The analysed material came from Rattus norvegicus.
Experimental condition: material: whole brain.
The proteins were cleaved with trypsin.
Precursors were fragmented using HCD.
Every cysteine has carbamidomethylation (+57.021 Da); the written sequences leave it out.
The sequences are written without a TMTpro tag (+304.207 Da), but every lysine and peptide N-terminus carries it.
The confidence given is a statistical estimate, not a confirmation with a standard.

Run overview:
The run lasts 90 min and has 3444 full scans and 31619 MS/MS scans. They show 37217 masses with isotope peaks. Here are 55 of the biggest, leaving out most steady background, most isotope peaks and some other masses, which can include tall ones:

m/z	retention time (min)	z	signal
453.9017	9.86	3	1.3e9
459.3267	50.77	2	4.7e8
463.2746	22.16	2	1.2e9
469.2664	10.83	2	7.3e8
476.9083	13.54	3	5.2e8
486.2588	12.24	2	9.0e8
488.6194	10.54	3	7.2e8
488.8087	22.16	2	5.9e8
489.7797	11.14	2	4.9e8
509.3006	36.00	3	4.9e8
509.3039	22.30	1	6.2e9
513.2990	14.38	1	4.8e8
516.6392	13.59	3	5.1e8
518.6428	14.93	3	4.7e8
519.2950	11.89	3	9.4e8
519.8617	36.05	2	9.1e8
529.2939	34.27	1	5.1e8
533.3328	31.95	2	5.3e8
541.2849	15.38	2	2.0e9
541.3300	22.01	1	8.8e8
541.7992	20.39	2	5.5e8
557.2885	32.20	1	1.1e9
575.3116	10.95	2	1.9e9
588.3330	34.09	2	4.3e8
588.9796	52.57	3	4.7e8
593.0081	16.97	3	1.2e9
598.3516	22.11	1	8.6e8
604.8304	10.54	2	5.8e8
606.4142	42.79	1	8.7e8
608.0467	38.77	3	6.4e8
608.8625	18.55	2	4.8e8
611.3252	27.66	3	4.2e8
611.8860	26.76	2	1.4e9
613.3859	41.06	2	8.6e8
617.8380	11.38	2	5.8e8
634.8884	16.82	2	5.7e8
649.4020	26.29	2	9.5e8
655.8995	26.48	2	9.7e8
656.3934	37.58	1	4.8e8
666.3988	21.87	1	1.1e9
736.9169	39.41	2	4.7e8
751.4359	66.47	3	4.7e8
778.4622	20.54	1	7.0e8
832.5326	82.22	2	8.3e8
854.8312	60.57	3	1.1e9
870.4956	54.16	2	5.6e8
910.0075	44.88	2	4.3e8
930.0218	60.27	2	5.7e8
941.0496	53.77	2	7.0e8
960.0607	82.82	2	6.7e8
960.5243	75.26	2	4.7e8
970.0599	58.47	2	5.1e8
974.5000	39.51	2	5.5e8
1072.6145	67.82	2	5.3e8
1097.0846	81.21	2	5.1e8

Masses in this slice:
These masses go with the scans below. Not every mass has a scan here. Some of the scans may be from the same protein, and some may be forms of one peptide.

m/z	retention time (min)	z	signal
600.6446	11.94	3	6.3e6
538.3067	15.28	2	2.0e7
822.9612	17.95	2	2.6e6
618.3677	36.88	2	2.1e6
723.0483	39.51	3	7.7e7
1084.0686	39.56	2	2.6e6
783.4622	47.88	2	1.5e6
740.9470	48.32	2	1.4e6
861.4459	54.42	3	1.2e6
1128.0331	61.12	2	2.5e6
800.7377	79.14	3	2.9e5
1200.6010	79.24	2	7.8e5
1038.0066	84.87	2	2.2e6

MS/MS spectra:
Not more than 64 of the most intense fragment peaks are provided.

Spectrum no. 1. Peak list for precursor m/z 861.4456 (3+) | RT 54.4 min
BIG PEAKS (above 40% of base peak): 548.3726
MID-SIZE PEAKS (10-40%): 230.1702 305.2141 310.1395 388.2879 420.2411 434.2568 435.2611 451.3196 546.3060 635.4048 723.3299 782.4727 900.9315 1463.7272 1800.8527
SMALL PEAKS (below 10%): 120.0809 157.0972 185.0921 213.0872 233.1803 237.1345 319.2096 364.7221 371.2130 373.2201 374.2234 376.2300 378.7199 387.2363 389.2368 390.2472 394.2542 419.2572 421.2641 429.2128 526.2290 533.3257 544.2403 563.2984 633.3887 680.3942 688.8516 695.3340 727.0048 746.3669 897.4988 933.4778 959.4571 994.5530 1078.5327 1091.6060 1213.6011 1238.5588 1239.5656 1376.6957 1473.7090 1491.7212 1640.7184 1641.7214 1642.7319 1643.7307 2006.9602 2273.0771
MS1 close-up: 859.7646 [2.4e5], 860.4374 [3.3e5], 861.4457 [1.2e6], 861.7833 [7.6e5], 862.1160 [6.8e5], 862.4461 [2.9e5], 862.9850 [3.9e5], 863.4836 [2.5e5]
Ions assigned: 451.3196 = y1 +K, 548.3726 = y2 +P, 635.4048 = y3 +S, 782.4727 = y4 +F, 897.4988 = y5 +D, 994.5530 = y6 +P, 1091.6060 = y7 +P, 546.3060 = y7++, 434.2568 = b1 +E, 563.2984 = b2 +E, 723.3299 = b3 +C, 1491.7212 = b10, 746.3669 = b10++, 1800.8527 = b13 +PPD, 900.9315 = b13++, 959.4571 = b5-NH3, 1473.7090 = b10-H2O, 695.3340 = a3, 1463.7272 = a10, 157.0972 = internal SP-CO, 185.0921 = internal SP, 213.0872 = internal PD, 310.1395 = internal PPD, 544.2403 = internal PPDFS, 120.0809 = imm F, 305.2141 = cleaved tag
Likeliest peptide: EECPRPMSISPPDFSPK [99%]

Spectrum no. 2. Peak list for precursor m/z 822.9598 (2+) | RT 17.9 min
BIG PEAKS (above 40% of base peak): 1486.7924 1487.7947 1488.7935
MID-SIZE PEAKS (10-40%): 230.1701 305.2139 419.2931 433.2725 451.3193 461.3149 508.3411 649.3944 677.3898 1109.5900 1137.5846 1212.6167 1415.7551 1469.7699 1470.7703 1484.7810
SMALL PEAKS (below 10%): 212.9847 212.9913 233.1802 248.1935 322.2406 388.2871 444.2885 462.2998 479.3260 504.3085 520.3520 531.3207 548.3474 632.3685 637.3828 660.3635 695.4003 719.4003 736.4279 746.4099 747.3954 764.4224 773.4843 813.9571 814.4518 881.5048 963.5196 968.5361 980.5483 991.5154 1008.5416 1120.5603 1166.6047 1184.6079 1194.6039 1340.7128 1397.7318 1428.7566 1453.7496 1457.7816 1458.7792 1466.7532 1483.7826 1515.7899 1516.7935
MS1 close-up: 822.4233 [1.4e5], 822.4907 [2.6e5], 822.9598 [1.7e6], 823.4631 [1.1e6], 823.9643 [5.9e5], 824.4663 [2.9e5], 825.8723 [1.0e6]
Ions assigned: 451.3193 = y1 +K, 508.3411 = y2 +G, 637.3828 = y3 +E, 881.5048 = y5 +PF, 968.5361 = y6 +S, 1184.6079 = y8 +SE, 461.3149 = b1 +R, 548.3474 = b2 +S, 677.3898 = b3 +E, 764.4224 = b4 +S, 1008.5416 = b6 +PF, 1137.5846 = b7 +E, 1194.6039 = b8 +G, 1166.6047 = y8-H2O, 531.3207 = b2-NH3, 660.3635 = b3-NH3, 746.4099 = b4-H2O, 747.3954 = b4-NH3, 991.5154 = b6-NH3, 1120.5603 = b7-NH3, 520.3520 = a2, 649.3944 = a3, 736.4279 = a4, 980.5483 = a6, 1109.5900 = a7, 813.9571 = p-H2O++, 814.4518 = p-NH3++, 305.2139 = cleaved tag
Likeliest peptide: RSESPFEGK [99%]

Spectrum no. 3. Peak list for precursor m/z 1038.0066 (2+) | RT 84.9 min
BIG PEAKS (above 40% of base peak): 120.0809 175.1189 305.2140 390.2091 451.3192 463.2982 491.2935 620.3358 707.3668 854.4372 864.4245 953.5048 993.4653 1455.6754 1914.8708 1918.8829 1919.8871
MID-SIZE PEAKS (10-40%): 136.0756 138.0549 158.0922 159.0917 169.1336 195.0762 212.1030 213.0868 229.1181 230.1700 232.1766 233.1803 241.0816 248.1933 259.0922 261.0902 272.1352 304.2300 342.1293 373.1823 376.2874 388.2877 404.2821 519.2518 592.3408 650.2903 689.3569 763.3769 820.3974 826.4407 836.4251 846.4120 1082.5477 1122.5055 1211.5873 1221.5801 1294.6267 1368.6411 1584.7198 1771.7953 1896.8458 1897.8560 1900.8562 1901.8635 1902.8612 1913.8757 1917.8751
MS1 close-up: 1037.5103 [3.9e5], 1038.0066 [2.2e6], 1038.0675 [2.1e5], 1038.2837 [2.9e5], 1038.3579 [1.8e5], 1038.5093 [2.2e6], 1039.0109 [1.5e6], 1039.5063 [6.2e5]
Ions assigned: 175.1189 = y1 +R, 390.2091 = y3 +TN, 519.2518 = y4 +E, 650.2903 = y5 +M, 763.3769 = y6 +L, 864.4245 = y7 +T, 993.4653 = y8 +E, 1122.5055 = y9 +E, 1221.5801 = y10 +V, 1368.6411 = y11 +F, 1455.6754 = y12 +S, 1584.7198 = y13 +E, 491.2935 = b1 +W, 620.3358 = b2 +E, 707.3668 = b3 +S, 854.4372 = b4 +F, 953.5048 = b5 +V, 1082.5477 = b6 +E, 1211.5873 = b7 +E, 158.0922 = y1-NH3, 272.1352 = y2-NH3, 373.1823 = y3-NH3, 846.4120 = y7-H2O, 689.3569 = b3-H2O, 836.4251 = b4-H2O, 1294.6267 = b8-H2O, 463.2982 = a1, 592.3408 = a2, 826.4407 = a4, 229.1181 = internal VE, 241.0816 = internal EE-H2O, 259.0922 = internal EE, 261.0902 = internal ME, 120.0809 = imm F, 159.0917 = imm W, 305.2140 = cleaved tag
Likeliest peptide: WESFVEETLMETNR [99%]

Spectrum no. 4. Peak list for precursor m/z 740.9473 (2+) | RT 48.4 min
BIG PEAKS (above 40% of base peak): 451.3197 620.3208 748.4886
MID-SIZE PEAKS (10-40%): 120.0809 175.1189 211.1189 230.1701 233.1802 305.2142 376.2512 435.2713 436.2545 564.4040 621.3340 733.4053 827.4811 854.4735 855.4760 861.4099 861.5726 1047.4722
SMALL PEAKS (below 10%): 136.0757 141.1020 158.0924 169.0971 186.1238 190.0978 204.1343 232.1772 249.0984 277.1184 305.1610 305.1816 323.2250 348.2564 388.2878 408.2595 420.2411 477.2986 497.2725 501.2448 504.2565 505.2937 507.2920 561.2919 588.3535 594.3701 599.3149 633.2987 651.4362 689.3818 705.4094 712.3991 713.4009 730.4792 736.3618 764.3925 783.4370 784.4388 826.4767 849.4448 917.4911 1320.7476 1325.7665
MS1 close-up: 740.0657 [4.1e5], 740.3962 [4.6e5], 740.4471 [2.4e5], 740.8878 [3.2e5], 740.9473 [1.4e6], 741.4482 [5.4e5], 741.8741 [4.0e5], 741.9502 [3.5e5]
Ions assigned: 451.3197 = y1 +K, 564.4040 = y2 +L, 651.4362 = y3 +S, 748.4886 = y4 +P, 861.5726 = y5 +I, 376.2512 = b1 +A, 505.2937 = b2 +E, 620.3208 = b3 +D, 733.4053 = b4 +I, 917.4911 = b6 +PS, 730.4792 = y4-H2O, 348.2564 = a1, 477.2986 = a2, 705.4094 = a4, 305.2142 = cleaved tag
Likeliest peptide: AEDIPSLK [99%]

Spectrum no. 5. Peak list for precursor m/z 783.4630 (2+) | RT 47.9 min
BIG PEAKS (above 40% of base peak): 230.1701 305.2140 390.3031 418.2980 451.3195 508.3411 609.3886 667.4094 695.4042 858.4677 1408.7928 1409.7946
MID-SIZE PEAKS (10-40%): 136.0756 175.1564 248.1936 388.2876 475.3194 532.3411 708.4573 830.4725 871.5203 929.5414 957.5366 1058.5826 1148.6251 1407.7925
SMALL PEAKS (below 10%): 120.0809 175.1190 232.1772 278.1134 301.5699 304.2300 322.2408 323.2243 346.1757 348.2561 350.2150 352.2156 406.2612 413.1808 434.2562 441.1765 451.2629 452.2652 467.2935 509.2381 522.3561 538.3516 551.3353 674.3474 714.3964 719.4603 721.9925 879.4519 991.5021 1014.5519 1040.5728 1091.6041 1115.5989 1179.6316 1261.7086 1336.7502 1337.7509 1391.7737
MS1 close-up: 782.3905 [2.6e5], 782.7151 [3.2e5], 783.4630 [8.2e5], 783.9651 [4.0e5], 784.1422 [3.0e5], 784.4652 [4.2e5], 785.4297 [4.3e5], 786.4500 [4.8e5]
Ions assigned: 451.3195 = y1 +K, 508.3411 = y2 +G, 609.3886 = y3 +T, 708.4573 = y4 +V, 871.5203 = y5 +Y, 1091.6041 = y7 +GY, 1148.6251 = y8 +G, 418.2980 = b1 +L, 475.3194 = b2 +G, 532.3411 = b3 +G, 695.4042 = b4 +Y, 858.4677 = b5 +Y, 957.5366 = b6 +V, 1058.5826 = b7 +T, 1115.5989 = b8 +G, 1040.5728 = b7-H2O, 390.3031 = a1, 667.4094 = a4, 830.4725 = a5, 929.5414 = a6, 278.1134 = internal GGY, 441.1765 = internal GGYY, 136.0756 = imm Y, 305.2140 = cleaved tag
Likeliest peptide: LGGYYVTGK [99%]

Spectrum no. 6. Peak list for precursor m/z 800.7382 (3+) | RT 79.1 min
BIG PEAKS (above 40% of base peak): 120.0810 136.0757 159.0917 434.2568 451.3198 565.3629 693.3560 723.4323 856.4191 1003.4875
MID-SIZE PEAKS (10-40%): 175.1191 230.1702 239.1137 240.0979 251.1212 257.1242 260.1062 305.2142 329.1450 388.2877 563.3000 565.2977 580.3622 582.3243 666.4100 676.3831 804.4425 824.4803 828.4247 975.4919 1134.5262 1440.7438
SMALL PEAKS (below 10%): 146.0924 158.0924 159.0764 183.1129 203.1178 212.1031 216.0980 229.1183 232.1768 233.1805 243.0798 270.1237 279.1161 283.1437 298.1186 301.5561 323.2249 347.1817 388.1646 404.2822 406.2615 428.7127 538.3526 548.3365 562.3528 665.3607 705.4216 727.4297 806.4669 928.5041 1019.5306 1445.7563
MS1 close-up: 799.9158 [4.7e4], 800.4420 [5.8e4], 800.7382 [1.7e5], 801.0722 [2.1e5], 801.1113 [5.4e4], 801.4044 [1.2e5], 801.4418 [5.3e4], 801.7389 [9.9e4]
Ions assigned: 451.3198 = y1 +K, 565.3629 = y2 +N, 666.4100 = y3 +T, 723.4323 = y4 +G, 824.4803 = y5 +T, 434.2568 = b1 +E, 565.2977 = b2 +M, 693.3560 = b3 +Q, 856.4191 = b4 +Y, 1003.4875 = b5 +F, 1134.5262 = b6 +M, 548.3365 = y2-NH3, 705.4216 = y4-H2O, 806.4669 = y5-H2O, 406.2615 = a1, 665.3607 = a3, 828.4247 = a4, 975.4919 = a5, 159.0764 = internal TG, 216.0980 = internal TN, 251.1212 = internal FM-CO, 257.1242 = internal QQ, 260.1062 = internal MQ, 279.1161 = internal FM, 388.1646 = internal MQQ, 120.0810 = imm F, 136.0757 = imm Y, 159.0917 = imm W, 305.2142 = cleaved tag
Likeliest peptide: EMQYFMQQWTGTNK [99%]
Probably mixed in: EELQSQVELLNSFEK, 3+, precursor 801.11. Ions: 563.3000 = b2, 580.3622 = y2, 676.3831 = b3, 727.4297 = y3, 804.4425 = b4, 928.5041 = y5, 1019.5306 = b6

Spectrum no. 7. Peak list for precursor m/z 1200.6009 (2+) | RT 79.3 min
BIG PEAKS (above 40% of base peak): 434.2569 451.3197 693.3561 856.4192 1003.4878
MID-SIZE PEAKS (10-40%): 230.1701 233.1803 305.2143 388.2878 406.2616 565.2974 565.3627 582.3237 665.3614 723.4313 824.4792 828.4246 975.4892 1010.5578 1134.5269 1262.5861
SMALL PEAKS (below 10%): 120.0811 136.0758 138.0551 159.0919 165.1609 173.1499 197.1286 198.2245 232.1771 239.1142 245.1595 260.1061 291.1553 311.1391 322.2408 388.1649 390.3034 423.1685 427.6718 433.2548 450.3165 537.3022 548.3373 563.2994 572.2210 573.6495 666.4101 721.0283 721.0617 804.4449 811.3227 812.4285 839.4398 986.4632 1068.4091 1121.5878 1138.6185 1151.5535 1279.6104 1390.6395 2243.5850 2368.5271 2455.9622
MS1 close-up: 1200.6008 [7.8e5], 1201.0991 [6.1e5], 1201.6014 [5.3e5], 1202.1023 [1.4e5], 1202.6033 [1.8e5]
The same neutral mass as scan 6, at another charge and at about the same time. The peaks in common include that scan's b4, b5, b6, y1, y2, y3, y4 and y5.
Ions assigned: 451.3197 = y1 +K, 565.3627 = y2 +N, 666.4101 = y3 +T, 723.4313 = y4 +G, 824.4792 = y5 +T, 1010.5578 = y6 +W, 1138.6185 = y7 +Q, 434.2569 = b1 +E, 565.2974 = b2 +M, 693.3561 = b3 +Q, 856.4192 = b4 +Y, 1003.4878 = b5 +F, 1134.5269 = b6 +M, 1262.5861 = b7 +Q, 1390.6395 = b8 +Q, 548.3373 = y2-NH3, 1121.5878 = y7-NH3, 986.4632 = b5-NH3, 406.2616 = a1, 537.3022 = a2, 665.3614 = a3, 828.4246 = a4, 975.4892 = a5, 260.1061 = internal MQ, 311.1391 = internal YF, 388.1649 = internal MQQ, 423.1685 = internal MQY, 120.0811 = imm F, 136.0758 = imm Y, 159.0919 = imm W, 305.2143 = cleaved tag
Likeliest peptide: EMQYFMQQWTGTNK [99%]

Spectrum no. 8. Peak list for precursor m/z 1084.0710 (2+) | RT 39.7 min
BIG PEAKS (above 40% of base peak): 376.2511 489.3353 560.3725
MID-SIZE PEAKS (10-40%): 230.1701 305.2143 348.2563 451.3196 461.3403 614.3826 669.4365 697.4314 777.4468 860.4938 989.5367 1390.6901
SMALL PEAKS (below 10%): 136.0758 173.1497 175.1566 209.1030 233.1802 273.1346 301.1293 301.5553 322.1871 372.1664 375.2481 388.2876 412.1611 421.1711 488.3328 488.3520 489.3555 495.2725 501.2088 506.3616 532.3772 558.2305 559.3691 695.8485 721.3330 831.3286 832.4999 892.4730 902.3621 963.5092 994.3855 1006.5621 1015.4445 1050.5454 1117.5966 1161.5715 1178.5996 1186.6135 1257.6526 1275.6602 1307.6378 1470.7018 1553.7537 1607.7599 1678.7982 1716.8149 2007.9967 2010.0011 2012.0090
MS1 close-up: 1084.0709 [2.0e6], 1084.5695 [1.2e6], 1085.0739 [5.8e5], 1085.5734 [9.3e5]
Ions assigned: 451.3196 = y1 +K, 614.3826 = y2 +Y, 777.4468 = y3 +Y, 892.4730 = y4 +D, 963.5092 = y5 +A, 1050.5454 = y6 +S, 1178.5996 = y7 +Q, 1307.6378 = y8 +E, 1470.7018 = y9 +Y, 1607.7599 = y10 +H, 1678.7982 = y11 +A, 376.2511 = b1 +A, 489.3353 = b2 +I, 560.3725 = b3 +A, 697.4314 = b4 +H, 860.4938 = b5 +Y, 989.5367 = b6 +E, 495.2725 = b6++, 1117.5966 = b7 +Q, 1275.6602 = b9 +SA, 1390.6901 = b10 +D, 695.8485 = b10++, 1553.7537 = b11 +Y, 1716.8149 = b12 +Y, 1161.5715 = y7-NH3, 1186.6135 = b8-H2O, 1257.6526 = b9-H2O, 348.2563 = a1, 461.3403 = a2, 532.3772 = a3, 669.4365 = a4, 832.4999 = a5, 209.1030 = internal AH, 273.1346 = internal HY-CO, 301.1293 = internal HY, 322.1871 = internal IAH, 372.1664 = internal AHY, 421.1711 = internal YEQ, 501.2088 = internal AHYE, 558.2305 = internal HYEQ, 136.0758 = imm Y, 305.2143 = cleaved tag
Likeliest peptide: AIAHYEQSADYYK [99%]

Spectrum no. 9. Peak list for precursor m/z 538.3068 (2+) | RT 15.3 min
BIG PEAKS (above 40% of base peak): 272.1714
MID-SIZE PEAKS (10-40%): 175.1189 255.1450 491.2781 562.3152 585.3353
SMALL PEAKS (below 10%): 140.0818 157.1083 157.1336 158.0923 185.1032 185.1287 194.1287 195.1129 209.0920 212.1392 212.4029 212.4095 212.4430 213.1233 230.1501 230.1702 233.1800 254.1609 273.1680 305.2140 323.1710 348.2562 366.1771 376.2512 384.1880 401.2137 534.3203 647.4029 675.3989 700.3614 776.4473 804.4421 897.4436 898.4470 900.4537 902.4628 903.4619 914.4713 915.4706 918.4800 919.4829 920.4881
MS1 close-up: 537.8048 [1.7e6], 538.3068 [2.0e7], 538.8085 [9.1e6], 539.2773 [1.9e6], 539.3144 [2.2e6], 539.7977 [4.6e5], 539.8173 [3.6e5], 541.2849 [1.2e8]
Ions assigned: 175.1189 = y1 +R, 272.1714 = y2 +P, 401.2137 = y3 +E, 585.3353 = y5 +AI, 700.3614 = y6 +D, 376.2512 = b1 +A, 491.2781 = b2 +D, 562.3152 = b3 +A, 675.3989 = b4 +I, 804.4421 = b5 +E, 157.1083 = y1-H2O, 158.0923 = y1-NH3, 254.1609 = y2-H2O, 255.1450 = y2-NH3, 384.1880 = y3-NH3, 348.2562 = a1, 534.3203 = a3, 647.4029 = a4, 776.4473 = a5, 157.1336 = internal AI-CO, 185.1287 = internal AI, 305.2140 = cleaved tag
Likeliest peptide: ADAIEPR [98%]

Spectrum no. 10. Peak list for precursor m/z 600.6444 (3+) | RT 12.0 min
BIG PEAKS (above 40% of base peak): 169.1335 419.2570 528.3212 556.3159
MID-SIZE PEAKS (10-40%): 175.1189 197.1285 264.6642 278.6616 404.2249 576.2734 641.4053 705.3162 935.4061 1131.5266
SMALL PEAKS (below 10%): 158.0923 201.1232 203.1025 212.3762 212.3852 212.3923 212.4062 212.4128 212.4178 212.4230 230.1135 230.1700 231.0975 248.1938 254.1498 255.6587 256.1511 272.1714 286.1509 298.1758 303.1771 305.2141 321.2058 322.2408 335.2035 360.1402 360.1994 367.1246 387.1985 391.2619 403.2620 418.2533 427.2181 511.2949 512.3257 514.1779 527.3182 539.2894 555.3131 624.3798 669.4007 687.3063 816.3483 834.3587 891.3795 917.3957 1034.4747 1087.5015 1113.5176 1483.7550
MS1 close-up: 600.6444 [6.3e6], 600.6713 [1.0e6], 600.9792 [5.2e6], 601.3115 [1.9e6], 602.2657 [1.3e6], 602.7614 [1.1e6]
Ions assigned: 175.1189 = y1 +R, 303.1771 = y2 +Q, 404.2249 = y3 +T, 576.2734 = y5 +GD, 705.3162 = y6 +E, 834.3587 = y7 +E, 935.4061 = y8 +T, 1034.4747 = y9 +V, 1131.5266 = y10 +P, 419.2570 = b1 +N, 556.3159 = b2 +H, 278.6616 = b2++, 669.4007 = b3 +I, 335.2035 = b3++, 158.0923 = y1-NH3, 286.1509 = y2-NH3, 387.1985 = y3-NH3, 687.3063 = y6-H2O, 816.3483 = y7-H2O, 917.3957 = y8-H2O, 1113.5176 = y10-H2O, 539.2894 = b2-NH3, 391.2619 = a1, 528.3212 = a2, 641.4053 = a3, 169.1335 = internal PV-CO, 197.1285 = internal PV, 201.1232 = internal VT, 203.1025 = internal TE-CO, 230.1135 = internal TQ, 231.0975 = internal TE, 298.1758 = internal PVT, 360.1402 = internal TEE, 427.2181 = internal PVTE, 305.2141 = cleaved tag
Likeliest peptide: NHIPVTEEGDTQR [99%]

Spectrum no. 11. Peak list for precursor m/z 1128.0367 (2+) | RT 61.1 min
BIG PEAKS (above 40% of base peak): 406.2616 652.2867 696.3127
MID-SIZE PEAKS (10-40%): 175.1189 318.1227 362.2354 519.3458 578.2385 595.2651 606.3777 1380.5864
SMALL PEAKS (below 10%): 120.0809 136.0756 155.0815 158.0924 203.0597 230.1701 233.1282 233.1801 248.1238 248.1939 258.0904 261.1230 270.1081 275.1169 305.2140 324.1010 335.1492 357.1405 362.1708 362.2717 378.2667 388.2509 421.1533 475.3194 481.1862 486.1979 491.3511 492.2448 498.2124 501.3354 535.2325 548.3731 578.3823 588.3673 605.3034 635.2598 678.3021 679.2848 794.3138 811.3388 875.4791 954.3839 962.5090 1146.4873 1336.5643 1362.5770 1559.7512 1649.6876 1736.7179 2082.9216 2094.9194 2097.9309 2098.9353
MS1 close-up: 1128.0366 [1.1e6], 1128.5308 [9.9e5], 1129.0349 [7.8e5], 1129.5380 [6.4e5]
Ions assigned: 175.1189 = y1 +R, 335.1492 = y2 +C, 498.2124 = y3 +Y, 595.2651 = y4 +P, 696.3127 = y5 +T, 811.3388 = y6 +D, 1146.4873 = y9 +STF, 1380.5864 = y11 +SF, 1649.6876 = y14 +PGD, 1736.7179 = y15 +S, 406.2616 = b1 +T, 519.3458 = b2 +L, 606.3777 = b3 +S, 875.4791 = b6 +PGD, 962.5090 = b7 +S, 1559.7512 = b12, 158.0924 = y1-NH3, 318.1227 = y2-NH3, 481.1862 = y3-NH3, 578.2385 = y4-NH3, 678.3021 = y5-H2O, 679.2848 = y5-NH3, 794.3138 = y6-NH3, 1362.5770 = y11-H2O, 501.3354 = b2-H2O, 588.3673 = b3-H2O, 378.2667 = a1, 491.3511 = a2, 578.3823 = a3, 155.0815 = internal PG, 233.1282 = internal PY-CO, 261.1230 = internal PY, 270.1081 = internal PGD, 324.1010 = internal YC, 357.1405 = internal SPGD, 362.1708 = internal TPY, 421.1533 = internal PYC, 120.0809 = imm F, 136.0756 = imm Y, 305.2140 = cleaved tag
Likeliest peptide: TLSPGDSFSTFDTPYCR [99%]

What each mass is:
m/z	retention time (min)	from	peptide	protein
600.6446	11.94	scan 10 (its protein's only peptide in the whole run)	NHIPVTEEGDTQR	Gemin6 (rests on one peptide)
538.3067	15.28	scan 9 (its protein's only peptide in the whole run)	ADAIEPR	Baalc (or a close relative) (rests on one peptide)
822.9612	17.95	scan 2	RSESPFEGK	Map1b
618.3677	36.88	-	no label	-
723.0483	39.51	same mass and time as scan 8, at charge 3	AIAHYEQSADYYK	Napa (or a close relative)
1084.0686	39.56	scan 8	AIAHYEQSADYYK	Napa (or a close relative)
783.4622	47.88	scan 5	LGGYYVTGK	Coa7
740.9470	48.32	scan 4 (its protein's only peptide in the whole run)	AEDIPSLK	Prr12 (rests on one peptide)
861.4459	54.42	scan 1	EECPRPMSISPPDFSPK	Map1b
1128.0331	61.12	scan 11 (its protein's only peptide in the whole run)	TLSPGDSFSTFDTPYCR	Nit2 (rests on one peptide)
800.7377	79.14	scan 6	EMQYFMQQWTGTNK	Map1b
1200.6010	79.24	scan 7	EMQYFMQQWTGTNK	Map1b
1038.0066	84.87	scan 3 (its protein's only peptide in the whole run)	WESFVEETLMETNR	Ppp6r2 (rests on one peptide)

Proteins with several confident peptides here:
- Scans 1, 2, 6 and 7: 3 peptides of Microtubule-associated protein 1B (Map1b, P15205). These scans cover residues 433-446, 1417-1425 and 1604-1620 of its 2461 residues.